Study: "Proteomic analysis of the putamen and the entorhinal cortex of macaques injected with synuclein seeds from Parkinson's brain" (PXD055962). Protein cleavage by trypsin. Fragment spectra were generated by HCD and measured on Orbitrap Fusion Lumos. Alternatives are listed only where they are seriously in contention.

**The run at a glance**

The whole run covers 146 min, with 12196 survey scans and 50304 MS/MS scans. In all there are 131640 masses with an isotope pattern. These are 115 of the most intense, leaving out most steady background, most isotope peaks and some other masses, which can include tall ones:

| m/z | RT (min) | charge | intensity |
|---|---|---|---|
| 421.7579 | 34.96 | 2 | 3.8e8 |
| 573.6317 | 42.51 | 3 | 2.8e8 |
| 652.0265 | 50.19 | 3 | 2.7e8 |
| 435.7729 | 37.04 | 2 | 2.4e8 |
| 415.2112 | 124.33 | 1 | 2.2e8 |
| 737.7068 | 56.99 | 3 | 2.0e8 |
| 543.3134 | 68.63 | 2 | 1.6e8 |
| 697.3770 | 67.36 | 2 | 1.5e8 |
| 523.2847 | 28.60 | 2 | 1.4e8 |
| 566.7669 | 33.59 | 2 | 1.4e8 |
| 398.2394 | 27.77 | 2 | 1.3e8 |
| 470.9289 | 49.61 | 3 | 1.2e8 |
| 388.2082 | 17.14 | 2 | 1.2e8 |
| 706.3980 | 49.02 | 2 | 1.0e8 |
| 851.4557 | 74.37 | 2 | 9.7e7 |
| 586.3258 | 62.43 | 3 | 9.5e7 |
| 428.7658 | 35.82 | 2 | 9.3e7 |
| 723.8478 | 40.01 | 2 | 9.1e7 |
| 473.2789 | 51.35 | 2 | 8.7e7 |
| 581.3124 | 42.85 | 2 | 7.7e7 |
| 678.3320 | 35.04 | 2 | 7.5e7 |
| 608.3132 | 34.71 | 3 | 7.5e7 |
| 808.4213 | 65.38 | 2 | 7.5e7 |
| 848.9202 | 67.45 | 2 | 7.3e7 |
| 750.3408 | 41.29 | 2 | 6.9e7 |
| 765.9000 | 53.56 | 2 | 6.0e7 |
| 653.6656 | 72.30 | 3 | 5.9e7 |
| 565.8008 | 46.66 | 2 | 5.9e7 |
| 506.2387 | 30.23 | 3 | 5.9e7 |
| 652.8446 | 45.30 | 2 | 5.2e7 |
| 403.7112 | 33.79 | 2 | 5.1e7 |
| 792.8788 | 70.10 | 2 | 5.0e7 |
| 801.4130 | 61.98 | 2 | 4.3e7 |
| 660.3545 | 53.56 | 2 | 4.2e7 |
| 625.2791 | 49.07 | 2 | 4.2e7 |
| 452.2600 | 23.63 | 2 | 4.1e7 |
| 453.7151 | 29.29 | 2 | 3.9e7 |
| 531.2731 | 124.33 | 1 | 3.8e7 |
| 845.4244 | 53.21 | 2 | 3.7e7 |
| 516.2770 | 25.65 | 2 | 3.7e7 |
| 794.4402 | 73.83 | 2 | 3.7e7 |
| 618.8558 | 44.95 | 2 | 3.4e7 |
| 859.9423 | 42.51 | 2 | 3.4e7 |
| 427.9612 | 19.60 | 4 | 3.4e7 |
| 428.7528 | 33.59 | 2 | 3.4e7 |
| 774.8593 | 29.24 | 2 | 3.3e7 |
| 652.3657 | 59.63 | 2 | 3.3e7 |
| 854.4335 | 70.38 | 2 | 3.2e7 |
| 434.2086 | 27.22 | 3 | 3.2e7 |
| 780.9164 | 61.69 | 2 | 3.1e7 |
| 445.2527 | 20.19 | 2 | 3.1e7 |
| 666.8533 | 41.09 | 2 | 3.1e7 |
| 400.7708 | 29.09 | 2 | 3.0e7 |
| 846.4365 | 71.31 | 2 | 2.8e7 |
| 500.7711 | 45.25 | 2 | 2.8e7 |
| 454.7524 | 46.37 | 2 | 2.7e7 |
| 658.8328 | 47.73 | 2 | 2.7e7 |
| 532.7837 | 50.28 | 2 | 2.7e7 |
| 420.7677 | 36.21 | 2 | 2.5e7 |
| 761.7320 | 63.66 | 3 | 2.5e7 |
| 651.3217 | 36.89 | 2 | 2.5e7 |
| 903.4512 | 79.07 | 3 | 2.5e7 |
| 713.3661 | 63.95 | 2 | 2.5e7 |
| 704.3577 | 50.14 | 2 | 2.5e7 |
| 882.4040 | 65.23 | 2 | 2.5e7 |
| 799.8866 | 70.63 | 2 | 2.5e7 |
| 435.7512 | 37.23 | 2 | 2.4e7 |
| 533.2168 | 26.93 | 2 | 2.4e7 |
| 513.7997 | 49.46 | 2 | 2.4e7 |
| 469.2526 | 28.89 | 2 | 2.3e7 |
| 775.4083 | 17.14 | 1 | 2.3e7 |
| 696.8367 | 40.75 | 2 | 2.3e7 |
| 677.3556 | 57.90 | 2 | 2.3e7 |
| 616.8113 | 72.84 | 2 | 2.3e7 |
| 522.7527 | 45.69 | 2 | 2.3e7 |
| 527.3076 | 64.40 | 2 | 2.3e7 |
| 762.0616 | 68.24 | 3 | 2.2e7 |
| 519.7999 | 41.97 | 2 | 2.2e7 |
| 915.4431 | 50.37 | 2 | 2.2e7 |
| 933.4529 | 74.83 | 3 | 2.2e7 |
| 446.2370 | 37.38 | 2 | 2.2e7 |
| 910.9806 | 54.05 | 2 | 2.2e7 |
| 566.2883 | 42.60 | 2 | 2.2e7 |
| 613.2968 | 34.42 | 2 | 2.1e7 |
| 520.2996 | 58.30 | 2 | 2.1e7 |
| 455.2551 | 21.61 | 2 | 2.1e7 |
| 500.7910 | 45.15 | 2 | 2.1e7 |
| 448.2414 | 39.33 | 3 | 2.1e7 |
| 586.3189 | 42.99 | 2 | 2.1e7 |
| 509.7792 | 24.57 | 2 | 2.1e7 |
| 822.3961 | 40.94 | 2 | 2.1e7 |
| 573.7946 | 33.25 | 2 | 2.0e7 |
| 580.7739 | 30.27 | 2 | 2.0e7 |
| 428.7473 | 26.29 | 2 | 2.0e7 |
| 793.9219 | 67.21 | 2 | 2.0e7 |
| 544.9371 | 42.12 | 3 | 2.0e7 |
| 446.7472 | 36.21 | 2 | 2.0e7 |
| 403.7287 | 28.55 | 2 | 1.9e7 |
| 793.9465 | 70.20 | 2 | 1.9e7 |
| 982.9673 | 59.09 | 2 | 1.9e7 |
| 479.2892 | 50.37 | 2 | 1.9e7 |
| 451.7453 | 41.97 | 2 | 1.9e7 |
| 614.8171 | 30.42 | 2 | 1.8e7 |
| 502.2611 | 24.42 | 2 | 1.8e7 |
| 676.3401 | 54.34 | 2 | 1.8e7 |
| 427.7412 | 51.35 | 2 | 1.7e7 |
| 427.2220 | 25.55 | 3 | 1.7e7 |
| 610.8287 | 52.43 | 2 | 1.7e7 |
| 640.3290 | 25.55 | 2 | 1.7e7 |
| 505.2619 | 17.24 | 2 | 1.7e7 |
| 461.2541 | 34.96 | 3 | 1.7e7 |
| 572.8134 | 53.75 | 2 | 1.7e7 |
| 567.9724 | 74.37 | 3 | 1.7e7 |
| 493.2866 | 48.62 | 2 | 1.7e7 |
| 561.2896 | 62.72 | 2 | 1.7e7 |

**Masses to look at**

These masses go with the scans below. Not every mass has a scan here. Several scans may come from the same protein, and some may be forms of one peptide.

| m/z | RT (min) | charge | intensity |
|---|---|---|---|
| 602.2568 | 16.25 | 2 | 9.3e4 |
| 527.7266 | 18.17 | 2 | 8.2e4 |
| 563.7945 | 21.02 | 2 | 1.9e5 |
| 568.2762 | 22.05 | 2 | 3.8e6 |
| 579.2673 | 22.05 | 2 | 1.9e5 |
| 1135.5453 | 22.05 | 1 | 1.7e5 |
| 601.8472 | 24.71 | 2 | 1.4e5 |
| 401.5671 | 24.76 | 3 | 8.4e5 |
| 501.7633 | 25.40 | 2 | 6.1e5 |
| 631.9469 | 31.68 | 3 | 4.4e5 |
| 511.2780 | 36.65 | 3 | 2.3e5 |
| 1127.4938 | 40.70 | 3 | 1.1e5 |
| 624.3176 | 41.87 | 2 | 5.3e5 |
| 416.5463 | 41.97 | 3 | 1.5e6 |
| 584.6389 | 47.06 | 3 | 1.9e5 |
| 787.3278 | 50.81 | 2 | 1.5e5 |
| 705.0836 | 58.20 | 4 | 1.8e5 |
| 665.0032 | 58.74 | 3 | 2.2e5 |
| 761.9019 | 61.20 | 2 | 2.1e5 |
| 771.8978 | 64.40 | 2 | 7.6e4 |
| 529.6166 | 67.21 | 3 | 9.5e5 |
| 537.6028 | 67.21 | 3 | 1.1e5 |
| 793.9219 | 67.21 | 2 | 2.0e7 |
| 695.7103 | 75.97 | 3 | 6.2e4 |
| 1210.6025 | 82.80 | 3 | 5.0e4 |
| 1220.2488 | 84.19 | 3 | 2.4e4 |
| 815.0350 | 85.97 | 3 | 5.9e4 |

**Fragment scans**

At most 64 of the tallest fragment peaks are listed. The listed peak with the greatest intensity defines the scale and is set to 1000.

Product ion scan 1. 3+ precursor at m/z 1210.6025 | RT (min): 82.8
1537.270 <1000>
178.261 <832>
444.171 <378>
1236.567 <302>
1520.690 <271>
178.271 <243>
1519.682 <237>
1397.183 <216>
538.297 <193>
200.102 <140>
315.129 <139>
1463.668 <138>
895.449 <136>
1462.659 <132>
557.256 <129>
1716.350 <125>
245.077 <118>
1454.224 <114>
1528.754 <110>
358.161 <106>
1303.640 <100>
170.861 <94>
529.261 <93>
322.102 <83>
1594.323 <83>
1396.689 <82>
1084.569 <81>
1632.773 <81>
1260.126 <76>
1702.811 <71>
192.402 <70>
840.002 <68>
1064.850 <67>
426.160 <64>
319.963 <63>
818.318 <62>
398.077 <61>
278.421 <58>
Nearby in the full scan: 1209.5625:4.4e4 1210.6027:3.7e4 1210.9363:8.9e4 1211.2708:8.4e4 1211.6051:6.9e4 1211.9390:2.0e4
Peak annotations:
| m/z | ion |
|---|---|
| 200.10 | b2 |
| 245.08 | internal-DE |
| 315.13 | b3 |
| 358.16 | internal-DEI |
| 426.16 | b4-H2O |
| 444.17 | b4 |
| 529.26 | a5 |
| 538.30 | y4 |
| 557.26 | b5 |
| 895.45 | y7 |
| 1084.57 | b21++ |
| 1236.57 | y10 |
| 1260.13 | y22++ |
| 1303.64 | y23++ |
| 1396.69 | y25++ |
| 1397.18 | y25++ isotope |
| 1462.66 | y12 |
| 1463.67 | y12 isotope |
| 1519.68 | y13 |
| 1520.69 | y13 isotope |
| 1528.75 | y28-NH3++ |
| 1537.27 | y28++ |
| 1632.77 | y14 |
Interpretation: AQDEIPALSVSRPQTGLSFLGPEPEDLEDLYSR
ID confidence: 90%
Lower-ranked matches: -
Source protein: 26S proteasome regulatory subunit 6B (PSMC4, A0A0A0MV92, Papio anubis)

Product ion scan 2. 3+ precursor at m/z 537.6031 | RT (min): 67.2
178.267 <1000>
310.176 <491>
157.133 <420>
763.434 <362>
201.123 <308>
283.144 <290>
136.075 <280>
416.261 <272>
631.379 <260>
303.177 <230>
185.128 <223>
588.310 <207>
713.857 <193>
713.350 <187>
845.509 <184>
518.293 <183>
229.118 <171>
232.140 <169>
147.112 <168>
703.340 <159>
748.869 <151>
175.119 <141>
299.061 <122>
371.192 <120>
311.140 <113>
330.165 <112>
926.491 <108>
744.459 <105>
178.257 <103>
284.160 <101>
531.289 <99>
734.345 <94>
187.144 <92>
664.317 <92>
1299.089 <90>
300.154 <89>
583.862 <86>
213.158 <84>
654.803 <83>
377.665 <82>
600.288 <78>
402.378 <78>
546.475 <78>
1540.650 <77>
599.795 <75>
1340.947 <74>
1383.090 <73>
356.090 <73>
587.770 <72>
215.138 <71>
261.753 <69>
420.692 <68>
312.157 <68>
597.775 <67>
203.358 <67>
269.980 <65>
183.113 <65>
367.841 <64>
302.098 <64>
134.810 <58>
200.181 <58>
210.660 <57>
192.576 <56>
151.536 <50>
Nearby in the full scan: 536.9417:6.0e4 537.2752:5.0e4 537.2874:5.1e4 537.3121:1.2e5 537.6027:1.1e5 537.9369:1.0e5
Peak annotations:
| m/z | ion |
|---|---|
| 157.13 | a2 |
| 175.12 | y1 |
| 185.13 | b2 |
| 232.14 | y2 |
| 300.15 | internal-AVE |
| 303.18 | y3 |
| 371.19 | internal-AVEA |
| 416.26 | y4 |
| 420.69 | y8++ |
| 531.29 | y5 |
| 588.31 | y6 |
Interpretation: LAVEALSSLDGDLAGR with an aluminium ion in place of three protons (+23.958 Da) (unlocalised)
ID confidence: 90%
Lower-ranked matches: -
Source protein: Creatine kinase B-type (CKB, A0A096NJY5, Papio anubis)

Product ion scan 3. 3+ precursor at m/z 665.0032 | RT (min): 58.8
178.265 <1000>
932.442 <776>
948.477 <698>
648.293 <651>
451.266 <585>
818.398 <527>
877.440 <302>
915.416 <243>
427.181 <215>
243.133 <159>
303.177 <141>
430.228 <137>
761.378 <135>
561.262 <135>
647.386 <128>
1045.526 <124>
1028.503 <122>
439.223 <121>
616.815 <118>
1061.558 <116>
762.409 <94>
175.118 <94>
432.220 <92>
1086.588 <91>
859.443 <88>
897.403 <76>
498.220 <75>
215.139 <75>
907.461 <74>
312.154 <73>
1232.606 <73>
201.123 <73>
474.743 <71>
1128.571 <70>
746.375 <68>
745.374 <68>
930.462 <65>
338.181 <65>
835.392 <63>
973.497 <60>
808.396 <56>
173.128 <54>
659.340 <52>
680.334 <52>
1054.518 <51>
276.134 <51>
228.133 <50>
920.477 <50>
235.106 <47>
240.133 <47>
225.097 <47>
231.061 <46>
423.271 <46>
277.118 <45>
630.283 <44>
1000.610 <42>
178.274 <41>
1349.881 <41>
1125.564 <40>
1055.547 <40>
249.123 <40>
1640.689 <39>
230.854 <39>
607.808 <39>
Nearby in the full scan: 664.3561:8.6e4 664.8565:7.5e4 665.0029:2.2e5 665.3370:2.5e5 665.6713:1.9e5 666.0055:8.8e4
Peak annotations:
| m/z | ion |
|---|---|
| 173.13 | internal-SL-CO |
| 175.12 | y1 |
| 201.12 | internal-SL |
| 225.10 | b2 |
| 228.13 | internal-IN |
| 231.06 | internal-DD |
| 303.18 | y2 |
| 312.15 | internal-PVD |
| 338.18 | b3 |
| 423.27 | a4 |
| 427.18 | internal-PVDD |
| 432.22 | y3 |
| 439.22 | b8++ |
| 451.27 | b4 |
| 474.74 | b9++ |
| 498.22 | internal-PVDDA |
| 561.26 | y4 |
| 607.81 | b12-H2O++ |
| 616.82 | b12++ |
| 630.28 | y5-H2O |
| 647.39 | b6 |
| 648.29 | y5 |
| 761.38 | y6 |
| 762.41 | b7 |
| 818.40 | y7 |
| 877.44 | b8 |
| 915.42 | y8-NH3 |
| 920.48 | a9 |
| 930.46 | b9-H2O |
| 932.44 | y8 |
| 948.48 | b9 |
| 1028.50 | y9-NH3 |
| 1045.53 | y9 |
| 1061.56 | b10 |
Interpretation: HSLLPVDDAINGLSEEQR
ID confidence: 99%
Lower-ranked matches: -
Source protein: Isovaleryl-CoA dehydrogenase, mitochondrial (IVD, A0A096NTG2, Papio anubis)

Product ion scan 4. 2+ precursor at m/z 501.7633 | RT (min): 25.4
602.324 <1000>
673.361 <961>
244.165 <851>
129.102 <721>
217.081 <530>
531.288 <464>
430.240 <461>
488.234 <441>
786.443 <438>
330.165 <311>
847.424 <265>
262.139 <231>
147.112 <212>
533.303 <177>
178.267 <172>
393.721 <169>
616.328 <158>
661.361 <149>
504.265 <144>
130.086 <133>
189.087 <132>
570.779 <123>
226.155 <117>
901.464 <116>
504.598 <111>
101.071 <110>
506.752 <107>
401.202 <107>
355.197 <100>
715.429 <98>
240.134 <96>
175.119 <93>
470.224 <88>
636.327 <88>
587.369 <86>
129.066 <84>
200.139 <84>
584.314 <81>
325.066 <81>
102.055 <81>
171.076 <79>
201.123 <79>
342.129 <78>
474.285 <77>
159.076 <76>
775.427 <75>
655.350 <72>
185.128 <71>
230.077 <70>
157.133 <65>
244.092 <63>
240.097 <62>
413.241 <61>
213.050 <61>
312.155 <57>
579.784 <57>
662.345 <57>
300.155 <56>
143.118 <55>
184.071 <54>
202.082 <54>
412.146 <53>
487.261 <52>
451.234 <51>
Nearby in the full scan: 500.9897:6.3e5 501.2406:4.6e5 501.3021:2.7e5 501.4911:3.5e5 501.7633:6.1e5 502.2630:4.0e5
Peak annotations:
| m/z | ion |
|---|---|
| 157.13 | internal-LA-CO |
| 159.08 | internal-AS |
| 175.12 | y1 |
| 185.13 | internal-LA |
| 189.09 | a2 |
| 217.08 | b2 |
| 300.16 | internal-DLA |
| 312.16 | b3-H2O |
| 330.17 | b3 |
| 401.20 | b4 |
| 430.24 | y4 |
| 531.29 | y5 |
| 584.31 | y6-H2O |
| 602.32 | y6 |
| 655.35 | y7-H2O |
| 673.36 | y7 |
| 786.44 | y8 |
| 901.46 | y9 |
Interpretation: TDLAATPASR
ID confidence: 99%
Lower-ranked matches: -
Source protein: Isovaleryl-CoA dehydrogenase, mitochondrial (IVD, A0A096NTG2, Papio anubis)

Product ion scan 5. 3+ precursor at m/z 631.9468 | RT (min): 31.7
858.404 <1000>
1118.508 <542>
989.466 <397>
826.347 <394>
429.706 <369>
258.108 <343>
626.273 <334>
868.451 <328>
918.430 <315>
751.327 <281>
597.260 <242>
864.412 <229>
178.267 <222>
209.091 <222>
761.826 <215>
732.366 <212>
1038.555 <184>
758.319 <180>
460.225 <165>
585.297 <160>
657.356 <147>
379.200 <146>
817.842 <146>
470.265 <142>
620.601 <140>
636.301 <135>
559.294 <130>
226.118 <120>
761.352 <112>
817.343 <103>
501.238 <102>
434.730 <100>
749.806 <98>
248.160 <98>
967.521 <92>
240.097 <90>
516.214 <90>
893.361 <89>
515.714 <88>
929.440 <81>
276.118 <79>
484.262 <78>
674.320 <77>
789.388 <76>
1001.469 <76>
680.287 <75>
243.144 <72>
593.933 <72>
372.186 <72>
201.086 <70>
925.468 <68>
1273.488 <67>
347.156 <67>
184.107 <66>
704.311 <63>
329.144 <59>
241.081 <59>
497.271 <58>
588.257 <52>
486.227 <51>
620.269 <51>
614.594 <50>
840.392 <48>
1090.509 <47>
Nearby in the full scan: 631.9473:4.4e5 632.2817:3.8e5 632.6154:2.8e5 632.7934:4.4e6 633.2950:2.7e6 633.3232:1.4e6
Peak annotations:
| m/z | ion |
|---|---|
| 226.12 | b2-NH3 |
| 243.14 | b2 |
| 248.16 | y2 |
| 258.11 | internal-DAA |
| 372.19 | b3 |
| 379.20 | y3 |
| 501.24 | y9++ |
| 515.71 | b8++ |
| 516.21 | b8++ isotope |
| 593.93 | y15+++ |
| 597.26 | b5-H2O |
| 626.27 | precursor-NH3+++ |
| 636.30 | y6 |
| 704.31 | y12++ |
| 749.81 | b13-NH3++ |
| 751.33 | y7 |
| 758.32 | b13++ |
| 761.83 | y13++ |
| 817.34 | y14-H2O++ |
| 817.84 | y14-H2O++ isotope |
| 826.35 | y14++ |
| 864.41 | y8 |
| 893.36 | b7 |
| 1001.47 | y9 |
Interpretation: NKEDQYDHLDAADMTK
ID confidence: 99%
Lower-ranked matches: -
Source protein: Heat shock 70 kDa protein 4 (HSPA4, A0A2I3MR44, Papio anubis)
Likely also present: IKTDGAAPNVAPSDVGGGGGR, 3+, precursor 632.66. Ions: y6 460.23, y7 559.29, b7 657.36, y8 674.32, y9 761.35, y10 858.40, b9 868.45, y11 929.44, b10 967.52, b11 1038.56

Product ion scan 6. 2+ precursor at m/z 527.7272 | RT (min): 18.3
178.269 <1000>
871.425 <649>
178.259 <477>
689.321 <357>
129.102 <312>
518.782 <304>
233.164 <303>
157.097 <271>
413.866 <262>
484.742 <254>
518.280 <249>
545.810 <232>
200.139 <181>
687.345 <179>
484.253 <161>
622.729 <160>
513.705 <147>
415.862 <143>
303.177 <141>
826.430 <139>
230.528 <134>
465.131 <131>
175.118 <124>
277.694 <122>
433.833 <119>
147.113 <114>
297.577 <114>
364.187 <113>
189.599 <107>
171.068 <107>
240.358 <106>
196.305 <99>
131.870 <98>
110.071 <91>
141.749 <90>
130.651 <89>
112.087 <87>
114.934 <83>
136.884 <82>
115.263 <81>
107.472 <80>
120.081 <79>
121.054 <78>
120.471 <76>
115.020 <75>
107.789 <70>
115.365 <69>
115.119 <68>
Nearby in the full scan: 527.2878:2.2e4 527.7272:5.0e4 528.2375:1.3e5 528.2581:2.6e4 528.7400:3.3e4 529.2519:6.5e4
Peak annotations:
| m/z | ion |
|---|---|
| 110.07 | immonium H |
| 112.09 | immonium R-NH3 |
| 175.12 | y1 |
Interpretation: KC[+57.0215]DSDHHR
ID confidence: 60%
Lower-ranked matches: -
Source protein: RAB44, member RAS oncogene family (RAB44, A0A096NHS9, Papio anubis), if the peptide is right

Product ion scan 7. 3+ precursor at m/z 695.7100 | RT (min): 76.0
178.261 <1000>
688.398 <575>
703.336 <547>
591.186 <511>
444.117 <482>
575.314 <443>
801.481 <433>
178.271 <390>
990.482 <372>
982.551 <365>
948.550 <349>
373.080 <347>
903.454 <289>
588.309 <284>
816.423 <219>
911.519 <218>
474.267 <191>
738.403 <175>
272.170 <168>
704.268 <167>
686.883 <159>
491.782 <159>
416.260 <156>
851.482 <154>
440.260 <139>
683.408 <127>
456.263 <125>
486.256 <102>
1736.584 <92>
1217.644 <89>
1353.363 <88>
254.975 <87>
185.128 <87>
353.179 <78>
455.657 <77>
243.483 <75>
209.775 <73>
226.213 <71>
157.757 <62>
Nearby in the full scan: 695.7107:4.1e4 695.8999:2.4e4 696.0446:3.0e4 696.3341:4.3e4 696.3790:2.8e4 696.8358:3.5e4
Peak annotations:
| m/z | ion |
|---|---|
| 185.13 | b2 |
| 416.26 | y4 |
| 456.26 | b8++ |
| 491.78 | b9++ |
| 588.31 | y6 |
| 683.41 | b6 |
| 703.34 | y7 |
| 816.42 | y8 |
| 903.45 | y9 |
| 911.52 | b8 |
| 982.55 | b9 |
| 990.48 | y10 |
Interpretation: AIEK[+57.0215]LAVEALSSLDGDLAGR
ID confidence: 60%
Lower-ranked matches: AIE[+57.0215]KLAVEALSSLDGDLAGR [15%]
Source protein: Creatine kinase B-type (CKB, A0A096NJY5, Papio anubis), if the peptide is right

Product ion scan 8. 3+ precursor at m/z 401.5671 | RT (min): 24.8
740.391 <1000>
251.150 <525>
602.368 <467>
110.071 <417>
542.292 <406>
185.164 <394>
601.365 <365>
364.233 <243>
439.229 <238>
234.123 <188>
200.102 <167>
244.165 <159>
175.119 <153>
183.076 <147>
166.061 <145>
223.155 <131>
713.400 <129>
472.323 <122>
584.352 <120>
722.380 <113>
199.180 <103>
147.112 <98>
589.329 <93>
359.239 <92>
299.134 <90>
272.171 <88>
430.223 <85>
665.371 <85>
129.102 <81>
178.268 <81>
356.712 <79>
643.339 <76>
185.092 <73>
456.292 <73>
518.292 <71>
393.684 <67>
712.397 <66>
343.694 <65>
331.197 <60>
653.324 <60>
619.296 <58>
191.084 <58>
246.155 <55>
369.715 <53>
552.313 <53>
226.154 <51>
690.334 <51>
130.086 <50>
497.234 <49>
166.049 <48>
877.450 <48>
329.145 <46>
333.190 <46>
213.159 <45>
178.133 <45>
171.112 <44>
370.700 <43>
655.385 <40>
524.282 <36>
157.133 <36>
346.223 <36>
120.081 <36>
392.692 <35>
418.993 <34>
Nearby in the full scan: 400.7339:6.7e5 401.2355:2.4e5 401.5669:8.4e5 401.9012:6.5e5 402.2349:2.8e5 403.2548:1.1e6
Peak annotations:
| m/z | ion |
|---|---|
| 110.07 | immonium H |
| 129.10 | y1-H2O |
| 130.09 | y1-NH3 |
| 147.11 | y1 |
| 185.16 | a2 |
| 213.16 | b2 |
| 226.15 | y2-H2O |
| 244.17 | y2 |
| 299.13 | internal-PNS |
| 331.20 | y3 |
| 364.23 | internal-ILH |
| 370.70 | y7++ |
| 430.22 | y8-H2O++ |
| 439.23 | y8++ |
| 497.23 | internal-PTPNS |
| 524.28 | y5-H2O |
| 542.29 | y5 |
| 552.31 | y10++ |
| 643.34 | y6 |
| 722.38 | y7-H2O |
| 740.39 | y7 |
| 877.45 | y8 |
Interpretation: VILHPTPNSPK
ID confidence: 99%
Lower-ranked matches: -
Source protein: Calcium-dependent secretion activator 1 (A0A2I3MN36, Papio anubis)
Likely also present: AQEILAR, 2+, precursor 400.73. Ions: y1 175.12, b2 200.10, y2 246.16, b3 329.15, y3 359.24, y4 472.32, y5 601.37

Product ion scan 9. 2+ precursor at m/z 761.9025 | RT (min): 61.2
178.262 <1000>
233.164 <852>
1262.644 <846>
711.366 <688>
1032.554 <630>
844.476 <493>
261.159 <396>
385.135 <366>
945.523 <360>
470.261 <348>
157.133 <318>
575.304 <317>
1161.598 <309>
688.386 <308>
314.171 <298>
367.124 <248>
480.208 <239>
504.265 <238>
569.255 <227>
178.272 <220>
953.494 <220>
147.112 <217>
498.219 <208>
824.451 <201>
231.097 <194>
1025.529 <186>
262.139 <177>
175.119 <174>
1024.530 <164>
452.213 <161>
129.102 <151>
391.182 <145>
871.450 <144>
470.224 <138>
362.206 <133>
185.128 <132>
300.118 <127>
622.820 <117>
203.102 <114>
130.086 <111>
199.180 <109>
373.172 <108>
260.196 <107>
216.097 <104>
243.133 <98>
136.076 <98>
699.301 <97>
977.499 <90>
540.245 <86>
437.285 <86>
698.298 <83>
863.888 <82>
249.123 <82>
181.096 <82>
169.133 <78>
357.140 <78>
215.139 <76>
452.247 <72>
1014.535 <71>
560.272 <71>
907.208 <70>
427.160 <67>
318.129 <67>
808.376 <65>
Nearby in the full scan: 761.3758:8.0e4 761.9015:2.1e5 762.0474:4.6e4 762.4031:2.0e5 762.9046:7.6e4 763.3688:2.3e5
Peak annotations:
| m/z | ion |
|---|---|
| 129.10 | y1-H2O |
| 130.09 | y1-NH3 |
| 147.11 | y1 |
| 157.13 | internal-LA-CO |
| 185.13 | internal-LA |
| 203.10 | internal-TE-CO |
| 215.14 | internal-LE-CO |
| 231.10 | internal-TE |
| 233.16 | a2 |
| 243.13 | internal-LE |
| 249.12 | internal-FT |
| 261.16 | b2 |
| 262.14 | y2 |
| 300.12 | internal-TES-H2O |
| 314.17 | internal-ALE |
| 318.13 | internal-TES |
| 362.21 | b3 |
| 373.17 | y3-H2O |
| 391.18 | y3 |
| 504.27 | y4 |
| 560.27 | b5-H2O |
| 575.30 | y5 |
| 622.82 | y12-H2O++ |
| 688.39 | y6 |
| 844.48 | y8 |
| 945.52 | y9 |
| 1014.54 | y10-H2O |
| 1032.55 | y10 |
| 1161.60 | y11 |
| 1262.64 | y12 |
Interpretation: LFTESTGVLALEDK
ID confidence: 99%
Lower-ranked matches: -
Source protein: Calcium-dependent secretion activator 1 (A0A2I3MN36, Papio anubis)

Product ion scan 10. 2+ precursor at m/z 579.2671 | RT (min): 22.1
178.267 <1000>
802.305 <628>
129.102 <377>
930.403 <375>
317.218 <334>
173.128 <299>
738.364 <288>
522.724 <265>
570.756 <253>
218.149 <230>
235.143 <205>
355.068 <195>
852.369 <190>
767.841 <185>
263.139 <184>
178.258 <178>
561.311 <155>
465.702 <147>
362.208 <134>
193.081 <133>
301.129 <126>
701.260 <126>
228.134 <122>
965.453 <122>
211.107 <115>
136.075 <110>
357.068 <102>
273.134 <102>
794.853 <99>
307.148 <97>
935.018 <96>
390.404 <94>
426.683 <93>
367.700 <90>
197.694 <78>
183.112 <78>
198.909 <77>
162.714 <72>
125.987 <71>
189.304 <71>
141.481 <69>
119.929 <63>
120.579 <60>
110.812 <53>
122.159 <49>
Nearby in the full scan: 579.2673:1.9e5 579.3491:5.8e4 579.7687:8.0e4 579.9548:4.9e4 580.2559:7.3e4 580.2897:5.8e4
Peak annotations:
| m/z | ion |
|---|---|
| 193.08 | y2 |
| 211.11 | b2-NH3 |
| 228.13 | b2 |
| 426.68 | b7++ |
| 465.70 | y8++ |
| 522.72 | y9++ |
| 570.76 | precursor-NH3++ |
| 701.26 | y6 |
| 802.31 | y7 |
| 852.37 | b7 |
| 930.40 | y8 |
| 965.45 | b8 |
Interpretation: LNKTDEEISS + a sodium ion in place of a proton (+21.982 Da) (site open)
ID confidence: 90%
Lower-ranked matches: -
Source protein: Syntaxin-binding protein 1 (STXBP1, A0A2I3MJQ0, Papio anubis)

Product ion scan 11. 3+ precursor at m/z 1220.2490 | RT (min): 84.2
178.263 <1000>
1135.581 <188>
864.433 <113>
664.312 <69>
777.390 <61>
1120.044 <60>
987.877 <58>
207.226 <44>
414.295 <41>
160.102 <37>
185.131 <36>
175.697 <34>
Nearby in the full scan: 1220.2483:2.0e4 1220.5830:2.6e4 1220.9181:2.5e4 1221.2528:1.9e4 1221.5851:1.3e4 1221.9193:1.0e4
Peak annotations:
| m/z | ion |
|---|---|
| 664.31 | y6 |
| 777.39 | y7 |
| 864.43 | y8 |
| 1120.04 | y22++ |
| 1135.58 | y11 |
Interpretation: ASAPEPPAEEELAAGTTSASDDLEALGTLSLGTTEEK
ID confidence: 60%
Lower-ranked matches: -
Source protein: NCK interacting protein with SH3 domain (NCKIPSD, A0A096MZX4, Papio anubis), if the peptide is right

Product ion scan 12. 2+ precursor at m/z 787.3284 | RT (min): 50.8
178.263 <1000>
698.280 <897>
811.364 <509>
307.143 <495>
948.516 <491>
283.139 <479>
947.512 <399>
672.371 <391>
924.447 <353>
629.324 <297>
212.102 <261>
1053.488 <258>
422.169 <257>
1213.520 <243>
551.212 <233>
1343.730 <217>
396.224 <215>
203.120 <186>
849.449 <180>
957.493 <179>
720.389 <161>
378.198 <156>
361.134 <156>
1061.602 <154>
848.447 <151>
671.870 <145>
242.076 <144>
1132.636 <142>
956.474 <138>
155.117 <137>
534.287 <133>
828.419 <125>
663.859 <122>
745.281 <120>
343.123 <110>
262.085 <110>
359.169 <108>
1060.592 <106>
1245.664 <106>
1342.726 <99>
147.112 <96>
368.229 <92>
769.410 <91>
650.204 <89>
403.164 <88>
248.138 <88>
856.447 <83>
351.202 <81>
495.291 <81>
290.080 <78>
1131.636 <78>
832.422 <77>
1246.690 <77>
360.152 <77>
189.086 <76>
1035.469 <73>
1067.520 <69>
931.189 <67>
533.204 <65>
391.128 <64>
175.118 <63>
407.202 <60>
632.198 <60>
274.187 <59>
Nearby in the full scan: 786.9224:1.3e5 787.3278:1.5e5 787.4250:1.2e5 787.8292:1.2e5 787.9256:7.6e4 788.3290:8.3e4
Peak annotations:
| m/z | ion |
|---|---|
| 147.11 | y1 |
| 242.08 | b3-H2O |
| 307.14 | y2 |
| 343.12 | b4-H2O |
| 361.13 | b4 |
| 391.13 | internal-TC[+57.0215]E |
| 403.16 | internal-C[+57.0215]EL |
| 422.17 | y3 |
| 533.20 | y4-H2O |
| 551.21 | y4 |
| 632.20 | b6-H2O |
| 650.20 | b6 |
| 698.28 | y5 |
| 745.28 | b7-H2O |
| 811.36 | y6 |
| 924.45 | y7 |
| 1035.47 | y8-H2O |
| 1053.49 | y8 |
| 1213.52 | y9 |
Interpretation: GSDTC[+57.0215]ELIFEDC[+57.0215]K
ID confidence: 99%
Lower-ranked matches: -
Source protein: Isovaleryl-CoA dehydrogenase, mitochondrial (IVD, A0A096NTG2, Papio anubis)
Likely also present: VMPNAIVQSVGVSSGK, 2+, precursor 786.92. Ions: y4 378.20, y6 534.29, y8 720.39, y9 848.45, y10 947.51, y11 1060.59, y12 1131.64, y14 1342.73

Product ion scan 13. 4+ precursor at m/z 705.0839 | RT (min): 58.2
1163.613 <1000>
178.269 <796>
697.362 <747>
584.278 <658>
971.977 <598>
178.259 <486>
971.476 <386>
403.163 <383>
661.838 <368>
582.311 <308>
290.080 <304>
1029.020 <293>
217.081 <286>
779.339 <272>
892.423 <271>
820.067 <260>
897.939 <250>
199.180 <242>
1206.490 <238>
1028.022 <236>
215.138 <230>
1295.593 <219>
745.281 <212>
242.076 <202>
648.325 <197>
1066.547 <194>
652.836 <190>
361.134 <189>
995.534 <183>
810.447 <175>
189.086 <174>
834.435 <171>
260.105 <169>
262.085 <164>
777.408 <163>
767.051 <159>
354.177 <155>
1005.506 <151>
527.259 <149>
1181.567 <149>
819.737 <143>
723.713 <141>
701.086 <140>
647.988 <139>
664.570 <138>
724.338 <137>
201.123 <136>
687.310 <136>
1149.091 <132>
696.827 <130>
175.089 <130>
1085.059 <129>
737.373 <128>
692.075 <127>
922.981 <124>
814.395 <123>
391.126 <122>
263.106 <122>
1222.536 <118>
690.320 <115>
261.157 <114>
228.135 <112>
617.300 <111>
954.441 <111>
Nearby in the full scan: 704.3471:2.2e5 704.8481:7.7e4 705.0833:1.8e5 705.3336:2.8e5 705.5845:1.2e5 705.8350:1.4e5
Peak annotations:
| m/z | ion |
|---|---|
| 242.08 | b3-H2O |
| 261.16 | y2 |
| 354.18 | internal-PAAN |
| 361.13 | b4 |
| 391.13 | internal-TC[+57.0215]E |
| 403.16 | internal-C[+57.0215]EL |
| 527.26 | y4 |
| 582.31 | y11++ |
| 584.28 | y5 |
| 647.99 | y17+++ |
| 648.33 | y17+++ isotope |
| 697.36 | y6 |
| 745.28 | b7-H2O |
| 810.45 | y7 |
| 819.74 | y21+++ |
| 820.07 | y21+++ isotope |
| 897.94 | y16++ |
| 971.48 | y17++ |
| 971.98 | y17++ isotope |
| 995.53 | y9 |
| 1028.02 | y18++ |
| 1066.55 | y10 |
| 1149.09 | y20++ |
| 1163.61 | y11 |
Interpretation: GSDTC[+57.0215]ELIFEDC[+57.0215]KVPAANILGHENK
ID confidence: 99%
Lower-ranked matches: -
Source protein: Isovaleryl-CoA dehydrogenase, mitochondrial (IVD, A0A096NTG2, Papio anubis)

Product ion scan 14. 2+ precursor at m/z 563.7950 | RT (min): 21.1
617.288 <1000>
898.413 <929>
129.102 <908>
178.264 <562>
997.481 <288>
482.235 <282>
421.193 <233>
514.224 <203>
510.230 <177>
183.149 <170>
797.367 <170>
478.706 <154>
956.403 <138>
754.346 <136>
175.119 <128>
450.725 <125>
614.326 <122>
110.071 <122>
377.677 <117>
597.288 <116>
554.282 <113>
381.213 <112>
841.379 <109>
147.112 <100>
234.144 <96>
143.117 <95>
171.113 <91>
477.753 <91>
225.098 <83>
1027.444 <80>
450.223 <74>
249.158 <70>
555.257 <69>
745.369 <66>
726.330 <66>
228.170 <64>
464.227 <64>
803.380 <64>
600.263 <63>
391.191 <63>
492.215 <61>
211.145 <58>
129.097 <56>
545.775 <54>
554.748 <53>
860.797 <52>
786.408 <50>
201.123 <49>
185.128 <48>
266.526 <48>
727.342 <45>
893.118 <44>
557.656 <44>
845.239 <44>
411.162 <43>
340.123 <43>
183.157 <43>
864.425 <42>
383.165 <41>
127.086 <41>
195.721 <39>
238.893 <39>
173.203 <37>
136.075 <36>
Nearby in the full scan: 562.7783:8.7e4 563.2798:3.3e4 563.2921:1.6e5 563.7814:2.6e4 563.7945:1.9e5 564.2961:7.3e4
Peak annotations: nothing assigned
Interpretation: unknown

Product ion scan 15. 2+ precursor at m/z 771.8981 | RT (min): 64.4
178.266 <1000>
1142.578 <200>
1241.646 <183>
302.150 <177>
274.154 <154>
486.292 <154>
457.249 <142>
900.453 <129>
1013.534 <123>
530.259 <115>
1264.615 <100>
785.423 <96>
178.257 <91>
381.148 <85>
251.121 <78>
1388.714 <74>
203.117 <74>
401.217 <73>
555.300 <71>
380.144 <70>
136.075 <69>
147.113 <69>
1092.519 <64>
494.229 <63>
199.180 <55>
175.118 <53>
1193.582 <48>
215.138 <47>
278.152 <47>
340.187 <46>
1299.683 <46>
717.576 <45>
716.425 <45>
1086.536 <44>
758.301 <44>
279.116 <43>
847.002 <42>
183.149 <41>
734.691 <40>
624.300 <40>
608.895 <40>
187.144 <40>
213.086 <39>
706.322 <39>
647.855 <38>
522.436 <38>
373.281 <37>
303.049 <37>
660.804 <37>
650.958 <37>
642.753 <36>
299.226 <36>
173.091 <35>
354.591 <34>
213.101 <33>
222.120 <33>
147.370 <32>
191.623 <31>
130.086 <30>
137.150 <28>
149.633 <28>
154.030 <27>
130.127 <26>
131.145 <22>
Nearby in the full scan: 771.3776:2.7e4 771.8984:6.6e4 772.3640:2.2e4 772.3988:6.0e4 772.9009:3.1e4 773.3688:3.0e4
Peak annotations:
| m/z | ion |
|---|---|
| 175.12 | y1 |
| 274.15 | a2 |
| 302.15 | b2 |
| 401.22 | b3 |
| 457.25 | y4 |
| 530.26 | b4 |
| 785.42 | y7 |
| 900.45 | y8 |
| 1013.53 | y9 |
| 1086.54 | b9 |
| 1142.58 | y10 |
| 1241.65 | y11 |
| 1388.71 | y12 |
Interpretation: [+57.0215]-PFVELDTNLPANR
ID confidence: 85%
Lower-ranked matches: -
Source protein: D-dopachrome decarboxylase (A0A2I3LT26, Papio anubis)

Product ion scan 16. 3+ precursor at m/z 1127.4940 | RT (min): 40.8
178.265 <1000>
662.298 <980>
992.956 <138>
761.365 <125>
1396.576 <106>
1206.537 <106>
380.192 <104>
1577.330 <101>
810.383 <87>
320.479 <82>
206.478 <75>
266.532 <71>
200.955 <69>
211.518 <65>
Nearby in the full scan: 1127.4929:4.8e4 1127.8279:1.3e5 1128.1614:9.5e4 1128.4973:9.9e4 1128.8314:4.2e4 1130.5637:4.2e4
Peak annotations:
| m/z | ion |
|---|---|
| 380.19 | internal-PGPQ |
| 662.30 | y6 |
| 761.37 | y7 |
| 810.38 | b8 |
| 992.96 | y20++ |
| 1206.54 | y12 |
| 1396.58 | b14 |
Interpretation: NAEQNGPVDGQGDNPGPQAAEQGTDTAVPSESDK
ID confidence: 60%
Lower-ranked matches: -
Source protein: Heat shock 70 kDa protein 4 (HSPA4, A0A2I3MR44, Papio anubis), if the peptide is right

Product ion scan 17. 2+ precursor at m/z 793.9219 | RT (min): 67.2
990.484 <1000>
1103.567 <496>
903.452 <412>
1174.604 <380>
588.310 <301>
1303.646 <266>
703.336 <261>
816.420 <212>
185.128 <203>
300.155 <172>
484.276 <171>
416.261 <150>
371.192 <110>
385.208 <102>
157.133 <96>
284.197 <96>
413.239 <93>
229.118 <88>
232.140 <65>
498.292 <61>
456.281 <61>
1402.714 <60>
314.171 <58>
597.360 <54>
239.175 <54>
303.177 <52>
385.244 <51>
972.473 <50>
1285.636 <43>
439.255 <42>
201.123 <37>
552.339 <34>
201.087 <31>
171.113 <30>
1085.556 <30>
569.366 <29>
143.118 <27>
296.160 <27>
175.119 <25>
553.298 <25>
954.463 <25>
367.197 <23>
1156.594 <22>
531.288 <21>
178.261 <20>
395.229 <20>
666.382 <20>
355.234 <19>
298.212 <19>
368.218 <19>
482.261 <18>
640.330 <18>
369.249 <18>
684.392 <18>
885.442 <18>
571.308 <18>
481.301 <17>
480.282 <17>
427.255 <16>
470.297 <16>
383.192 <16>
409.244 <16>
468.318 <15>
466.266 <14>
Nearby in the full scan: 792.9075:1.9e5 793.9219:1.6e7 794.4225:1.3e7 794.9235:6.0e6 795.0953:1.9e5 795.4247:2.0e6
Against scan 2, this peptide measures about 23.96 Da lighter. The peaks in common include scan 2's b2, y1, y2, y3, y4, y5 and y6.
Peak annotations:
| m/z | ion |
|---|---|
| 143.12 | internal-AV-CO |
| 157.13 | a2 |
| 171.11 | internal-AV |
| 175.12 | y1 |
| 185.13 | b2 |
| 201.09 | internal-EA |
| 201.12 | internal-LS |
| 229.12 | internal-VE |
| 232.14 | y2 |
| 284.20 | b3 |
| 296.16 | internal-EAL-H2O |
| 300.16 | internal-AVE |
| 303.18 | y3 |
| 314.17 | internal-EAL |
| 371.19 | internal-AVEA |
| 385.24 | a4 |
| 395.23 | b4-H2O |
| 413.24 | b4 |
| 416.26 | y4 |
| 456.28 | a5 |
| 466.27 | b5-H2O |
| 484.28 | b5 |
| 531.29 | y5 |
| 569.37 | a6 |
| 588.31 | y6 |
| 597.36 | b6 |
| 666.38 | b7-H2O |
| 684.39 | b7 |
| 703.34 | y7 |
| 816.42 | y8 |
| 885.44 | y9-H2O |
| 903.45 | y9 |
| 972.47 | y10-H2O |
| 990.48 | y10 |
| 1085.56 | y11-H2O |
| 1103.57 | y11 |
| 1156.59 | y12-H2O |
| 1174.60 | y12 |
| 1285.64 | y13-H2O |
| 1303.65 | y13 |
| 1402.71 | y14 |
Interpretation: LAVEALSSLDGDLAGR
ID confidence: 99%
Lower-ranked matches: -
Source protein: Creatine kinase B-type (CKB, A0A096NJY5, Papio anubis)

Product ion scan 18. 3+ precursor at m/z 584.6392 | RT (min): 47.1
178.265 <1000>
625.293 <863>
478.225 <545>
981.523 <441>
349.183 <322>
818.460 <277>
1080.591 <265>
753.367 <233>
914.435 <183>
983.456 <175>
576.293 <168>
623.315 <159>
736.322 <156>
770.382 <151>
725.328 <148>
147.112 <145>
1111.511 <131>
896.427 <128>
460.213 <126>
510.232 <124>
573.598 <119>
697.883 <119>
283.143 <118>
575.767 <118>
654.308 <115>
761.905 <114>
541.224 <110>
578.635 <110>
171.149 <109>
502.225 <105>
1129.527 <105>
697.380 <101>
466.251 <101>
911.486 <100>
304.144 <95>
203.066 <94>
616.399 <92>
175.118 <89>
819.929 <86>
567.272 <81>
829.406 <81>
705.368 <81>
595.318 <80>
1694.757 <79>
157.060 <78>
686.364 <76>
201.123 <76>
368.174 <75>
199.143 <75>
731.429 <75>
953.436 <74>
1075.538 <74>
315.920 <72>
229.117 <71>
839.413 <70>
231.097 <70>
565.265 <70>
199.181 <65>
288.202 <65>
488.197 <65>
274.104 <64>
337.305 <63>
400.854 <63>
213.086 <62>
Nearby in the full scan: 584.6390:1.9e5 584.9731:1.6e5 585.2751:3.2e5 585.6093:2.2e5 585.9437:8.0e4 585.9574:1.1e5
Peak annotations:
| m/z | ion |
|---|---|
| 147.11 | y1 |
| 488.20 | b5 |
| 541.22 | b6-H2O |
| 578.64 | precursor-H2O+++ |
| 616.40 | y5 |
| 654.31 | b7-H2O |
| 697.38 | y12++ |
| 697.88 | y12++ isotope |
| 731.43 | y6 |
| 761.91 | y13++ |
| 818.46 | y7 |
| 981.52 | y8 |
| 1080.59 | y9 |
Interpretation: AGTEEAIVYSDIDLKK
ID confidence: 99%
Lower-ranked matches: -
Source protein: Omega-amidase NIT2 (A0A2I3M134, Papio anubis)
Likely also present: SDAVHLFSGSQFESSR, 3+, precursor 585.28. Ions: y1 175.12, b2 203.07, b3 274.10, y3 349.18, y4 478.23, b5 510.23, b6 623.32, y5 625.29, b7 770.38, b9 914.44, b11 1129.53

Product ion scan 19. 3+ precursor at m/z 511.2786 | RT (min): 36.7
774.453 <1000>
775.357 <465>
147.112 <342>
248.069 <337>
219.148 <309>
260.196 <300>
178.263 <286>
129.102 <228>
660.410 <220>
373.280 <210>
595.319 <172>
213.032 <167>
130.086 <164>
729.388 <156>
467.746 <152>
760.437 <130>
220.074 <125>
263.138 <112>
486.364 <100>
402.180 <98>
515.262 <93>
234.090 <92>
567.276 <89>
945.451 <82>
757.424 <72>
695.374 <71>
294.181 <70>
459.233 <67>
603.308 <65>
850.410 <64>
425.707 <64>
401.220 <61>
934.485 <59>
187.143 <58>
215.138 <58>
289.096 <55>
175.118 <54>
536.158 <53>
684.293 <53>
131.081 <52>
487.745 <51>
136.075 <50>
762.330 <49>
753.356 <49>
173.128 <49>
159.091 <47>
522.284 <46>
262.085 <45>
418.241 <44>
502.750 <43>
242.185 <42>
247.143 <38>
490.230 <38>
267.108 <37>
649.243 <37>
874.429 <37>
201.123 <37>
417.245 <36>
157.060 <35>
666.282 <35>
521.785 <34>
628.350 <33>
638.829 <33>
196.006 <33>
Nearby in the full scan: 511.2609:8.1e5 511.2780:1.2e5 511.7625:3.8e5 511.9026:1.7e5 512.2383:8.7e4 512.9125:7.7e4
Peak annotations:
| m/z | ion |
|---|---|
| 175.12 | y1 |
| 418.24 | y4 |
| 521.79 | y11++ |
| 595.32 | y12++ |
| 695.37 | y14++ |
| 729.39 | y7 |
Interpretation: AASIFGGAKPVDTAAR
ID confidence: 90%
Lower-ranked matches: -
Source protein: Eukaryotic translation initiation factor 4B (A0A096N615, Papio anubis)

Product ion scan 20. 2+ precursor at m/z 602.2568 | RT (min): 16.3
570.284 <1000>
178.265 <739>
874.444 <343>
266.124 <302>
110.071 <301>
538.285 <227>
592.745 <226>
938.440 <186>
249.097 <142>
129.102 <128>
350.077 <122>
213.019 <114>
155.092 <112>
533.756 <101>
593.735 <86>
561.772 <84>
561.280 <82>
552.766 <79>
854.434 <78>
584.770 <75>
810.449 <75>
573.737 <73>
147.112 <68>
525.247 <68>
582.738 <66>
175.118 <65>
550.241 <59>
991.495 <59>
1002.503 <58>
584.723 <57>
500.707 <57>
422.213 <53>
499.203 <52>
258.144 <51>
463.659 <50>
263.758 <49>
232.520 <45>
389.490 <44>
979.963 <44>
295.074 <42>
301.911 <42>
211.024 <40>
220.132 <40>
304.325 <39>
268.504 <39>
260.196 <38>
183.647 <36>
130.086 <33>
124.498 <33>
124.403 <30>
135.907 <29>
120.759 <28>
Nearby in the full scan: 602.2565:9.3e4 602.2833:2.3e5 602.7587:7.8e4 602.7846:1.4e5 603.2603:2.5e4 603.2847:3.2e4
Peak annotations: nothing assigned
Interpretation: unknown

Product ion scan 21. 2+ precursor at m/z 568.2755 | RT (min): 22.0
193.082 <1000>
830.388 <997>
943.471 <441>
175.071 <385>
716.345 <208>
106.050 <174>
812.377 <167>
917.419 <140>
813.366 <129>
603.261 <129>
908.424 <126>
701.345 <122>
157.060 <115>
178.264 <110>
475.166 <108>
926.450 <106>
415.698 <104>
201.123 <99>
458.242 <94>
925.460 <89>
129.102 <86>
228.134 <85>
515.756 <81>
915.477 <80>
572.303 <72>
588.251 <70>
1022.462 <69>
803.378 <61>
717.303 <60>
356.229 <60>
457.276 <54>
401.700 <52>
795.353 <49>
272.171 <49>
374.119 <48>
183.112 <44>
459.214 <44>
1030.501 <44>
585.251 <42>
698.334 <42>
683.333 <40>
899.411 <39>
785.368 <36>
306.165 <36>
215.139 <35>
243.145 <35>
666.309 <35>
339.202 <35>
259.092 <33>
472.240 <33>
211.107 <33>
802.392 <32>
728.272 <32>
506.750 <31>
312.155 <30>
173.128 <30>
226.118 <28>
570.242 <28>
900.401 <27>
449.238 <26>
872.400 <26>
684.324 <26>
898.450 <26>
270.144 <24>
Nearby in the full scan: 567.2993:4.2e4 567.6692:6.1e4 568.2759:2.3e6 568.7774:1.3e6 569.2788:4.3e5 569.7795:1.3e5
Relative to scan 10, the neutral mass is about 21.98 Da lighter. Recurring here: that scan's b2 and y2. Moved by the same mass, divided by the ion's charge: that scan's b7 to 830.39, b7++ to 415.70, b8 to 943.47, y8 to 908.42.
Peak annotations:
| m/z | ion |
|---|---|
| 106.05 | y1 |
| 173.13 | internal-IS-CO |
| 175.07 | y2-H2O |
| 183.11 | internal-IS-H2O |
| 193.08 | y2 |
| 201.12 | internal-IS |
| 211.11 | b2-NH3 |
| 228.13 | b2 |
| 243.15 | internal-NK |
| 259.09 | internal-EE |
| 306.17 | y3 |
| 339.20 | b3-NH3 |
| 356.23 | b3 |
| 374.12 | internal-DEE |
| 415.70 | b7++ |
| 457.28 | b4 |
| 472.24 | b8++ |
| 475.17 | internal-TDEE |
| 506.75 | b9-H2O++ |
| 515.76 | b9++ |
| 572.30 | b5 |
| 683.33 | b6-H2O |
| 684.32 | b6-NH3 |
| 701.35 | b6 |
| 802.39 | a7 |
| 812.38 | b7-H2O |
| 813.37 | b7-NH3 |
| 830.39 | b7 |
| 908.42 | y8 |
| 915.48 | a8 |
| 925.46 | b8-H2O |
| 926.45 | b8-NH3 |
| 943.47 | b8 |
| 1022.46 | y9 |
| 1030.50 | b9 |
Interpretation: LNKTDEEISS
ID confidence: 99%
Lower-ranked matches: -
Source protein: Syntaxin-binding protein 1 (STXBP1, A0A2I3MJQ0, Papio anubis)

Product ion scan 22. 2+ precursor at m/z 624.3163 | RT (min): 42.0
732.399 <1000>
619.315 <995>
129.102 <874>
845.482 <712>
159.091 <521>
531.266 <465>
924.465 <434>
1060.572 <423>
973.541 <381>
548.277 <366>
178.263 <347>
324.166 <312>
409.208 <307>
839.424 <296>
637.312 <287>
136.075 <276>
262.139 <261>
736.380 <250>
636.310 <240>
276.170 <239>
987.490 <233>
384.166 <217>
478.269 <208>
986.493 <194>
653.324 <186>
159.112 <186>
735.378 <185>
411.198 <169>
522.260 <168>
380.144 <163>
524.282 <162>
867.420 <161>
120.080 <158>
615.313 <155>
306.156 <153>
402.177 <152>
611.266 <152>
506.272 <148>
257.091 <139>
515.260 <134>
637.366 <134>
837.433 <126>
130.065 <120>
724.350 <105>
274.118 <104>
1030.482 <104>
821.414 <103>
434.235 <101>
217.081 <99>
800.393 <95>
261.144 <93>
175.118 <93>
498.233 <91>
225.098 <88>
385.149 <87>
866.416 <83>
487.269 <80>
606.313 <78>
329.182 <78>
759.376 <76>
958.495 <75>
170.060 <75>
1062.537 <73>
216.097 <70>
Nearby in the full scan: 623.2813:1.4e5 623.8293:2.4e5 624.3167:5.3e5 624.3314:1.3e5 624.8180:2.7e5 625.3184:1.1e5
Peak annotations:
| m/z | ion |
|---|---|
| 120.08 | immonium F |
| 159.11 | a2 |
| 262.14 | y2 |
| 306.16 | b3-H2O |
| 324.17 | b3 |
| 409.21 | y3 |
| 411.20 | b4 |
| 506.27 | b5-H2O |
| 522.26 | y9-H2O++ |
| 524.28 | b5 |
| 531.27 | y9++ |
| 611.27 | y5 |
| 615.31 | precursor-H2O++ |
| 637.37 | b6 |
| 724.35 | y6 |
| 821.41 | b8-H2O |
| 837.43 | y7 |
| 839.42 | b8 |
| 924.47 | y8 |
| 958.50 | a9 |
| 986.49 | b9 |
| 987.49 | b9 isotope |
Interpretation: SVHSLISDFKD
ID confidence: 99%
Lower-ranked matches: -
Source protein: Syntaxin-binding protein 1 (STXBP1, A0A2I3MJQ0, Papio anubis)

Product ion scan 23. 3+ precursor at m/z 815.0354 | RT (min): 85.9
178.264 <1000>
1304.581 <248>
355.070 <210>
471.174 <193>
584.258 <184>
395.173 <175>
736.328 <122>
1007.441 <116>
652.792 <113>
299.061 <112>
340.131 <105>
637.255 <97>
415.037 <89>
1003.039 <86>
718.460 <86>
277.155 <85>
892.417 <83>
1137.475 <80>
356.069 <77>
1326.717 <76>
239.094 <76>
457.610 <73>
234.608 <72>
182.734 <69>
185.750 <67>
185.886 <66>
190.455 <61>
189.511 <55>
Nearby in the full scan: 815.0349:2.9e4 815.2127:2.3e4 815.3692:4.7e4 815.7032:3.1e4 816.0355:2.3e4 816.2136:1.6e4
Peak annotations:
| m/z | ion |
|---|---|
| 340.13 | b3 |
| 471.17 | b4 |
| 584.26 | b5 |
| 637.26 | y5 |
| 652.79 | y12++ |
| 736.33 | y6 |
| 892.42 | y8 |
| 1007.44 | y9 |
| 1304.58 | y12 |
Interpretation: C[+39.9949]PVMLVVGDNAPAEDGVVEC[+57.0215]NSK
ID confidence: 40%
Lower-ranked matches: -
Source protein: Protein NDRG4 (NDRG4, A0A8I5NCB7, Papio anubis), if the peptide is right

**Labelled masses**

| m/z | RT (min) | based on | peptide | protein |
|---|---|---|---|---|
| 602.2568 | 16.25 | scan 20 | unassigned | - |
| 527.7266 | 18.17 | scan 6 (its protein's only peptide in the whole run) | KC[+57.0215]DSDHHR (uncertain) | RAB44, if the peptide is right (rests on one peptide) |
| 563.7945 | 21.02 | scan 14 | unassigned | - |
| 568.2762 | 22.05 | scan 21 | LNKTDEEISS | STXBP1 |
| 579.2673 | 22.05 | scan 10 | LNKTDEEISS and a sodium ion in place of a proton (+21.982 Da), position not fixed by the fragments | STXBP1 |
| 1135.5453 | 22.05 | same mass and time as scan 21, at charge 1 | LNKTDEEISS | STXBP1 |
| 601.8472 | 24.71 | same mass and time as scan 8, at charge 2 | VILHPTPNSPK | Calcium-dependent secretion activator 1 (A0A2I3MN36) |
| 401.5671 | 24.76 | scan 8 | VILHPTPNSPK | Calcium-dependent secretion activator 1 (A0A2I3MN36) |
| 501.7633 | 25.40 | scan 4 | TDLAATPASR | IVD |
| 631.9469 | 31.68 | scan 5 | NKEDQYDHLDAADMTK | HSPA4 |
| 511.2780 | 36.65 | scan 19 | AASIFGGAKPVDTAAR | Eukaryotic translation initiation factor 4B (A0A096N615) |
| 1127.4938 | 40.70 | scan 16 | NAEQNGPVDGQGDNPGPQAAEQGTDTAVPSESDK (uncertain) | HSPA4, if the peptide is right |
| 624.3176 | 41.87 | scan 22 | SVHSLISDFKD | STXBP1 |
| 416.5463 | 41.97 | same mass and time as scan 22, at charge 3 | SVHSLISDFKD | STXBP1 |
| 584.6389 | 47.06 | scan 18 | AGTEEAIVYSDIDLKK | Omega-amidase NIT2 (A0A2I3M134) |
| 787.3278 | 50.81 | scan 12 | GSDTC[+57.0215]ELIFEDC[+57.0215]K | IVD |
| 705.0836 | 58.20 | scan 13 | GSDTC[+57.0215]ELIFEDC[+57.0215]KVPAANILGHENK | IVD |
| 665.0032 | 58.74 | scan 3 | HSLLPVDDAINGLSEEQR | IVD |
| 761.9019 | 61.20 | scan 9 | LFTESTGVLALEDK | Calcium-dependent secretion activator 1 (A0A2I3MN36) |
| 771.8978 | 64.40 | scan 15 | [+57.0215]-PFVELDTNLPANR | D-dopachrome decarboxylase (A0A2I3LT26) |
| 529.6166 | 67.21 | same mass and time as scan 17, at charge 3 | LAVEALSSLDGDLAGR | CKB |
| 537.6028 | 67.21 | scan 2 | LAVEALSSLDGDLAGR, carrying an aluminium ion in place of three protons (+23.958 Da) at an undetermined site | CKB |
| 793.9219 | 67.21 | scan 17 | LAVEALSSLDGDLAGR | CKB |
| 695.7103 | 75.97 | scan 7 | AIEK[+57.0215]LAVEALSSLDGDLAGR (uncertain) | CKB, if the peptide is right |
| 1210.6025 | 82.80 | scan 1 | AQDEIPALSVSRPQTGLSFLGPEPEDLEDLYSR | PSMC4 |
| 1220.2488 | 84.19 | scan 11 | ASAPEPPAEEELAAGTTSASDDLEALGTLSLGTTEEK (uncertain) | NCKIPSD, if the peptide is right |
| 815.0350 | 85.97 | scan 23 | C[+39.9949]PVMLVVGDNAPAEDGVVEC[+57.0215]NSK (only a guess) | NDRG4, if the peptide is right |

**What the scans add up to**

- Scans 3, 4, 12 and 13: 4 peptides of Isovaleryl-CoA dehydrogenase, mitochondrial (IVD, A0A096NTG2, Papio anubis). These scans cover residues 33-50, 214-223 and 250-274 of its 426 residues.
- Scans 8 and 9: 2 peptides of Calcium-dependent secretion activator 1 (A0A2I3MN36, Papio anubis). These scans cover residues 337-350 and 355-365 of its 1245 residues.
- Scans 10, 21 and 22: 2 peptides of Syntaxin-binding protein 1 (STXBP1, A0A2I3MJQ0, Papio anubis). These scans cover residues 83-93 and 585-594 of its 594 residues.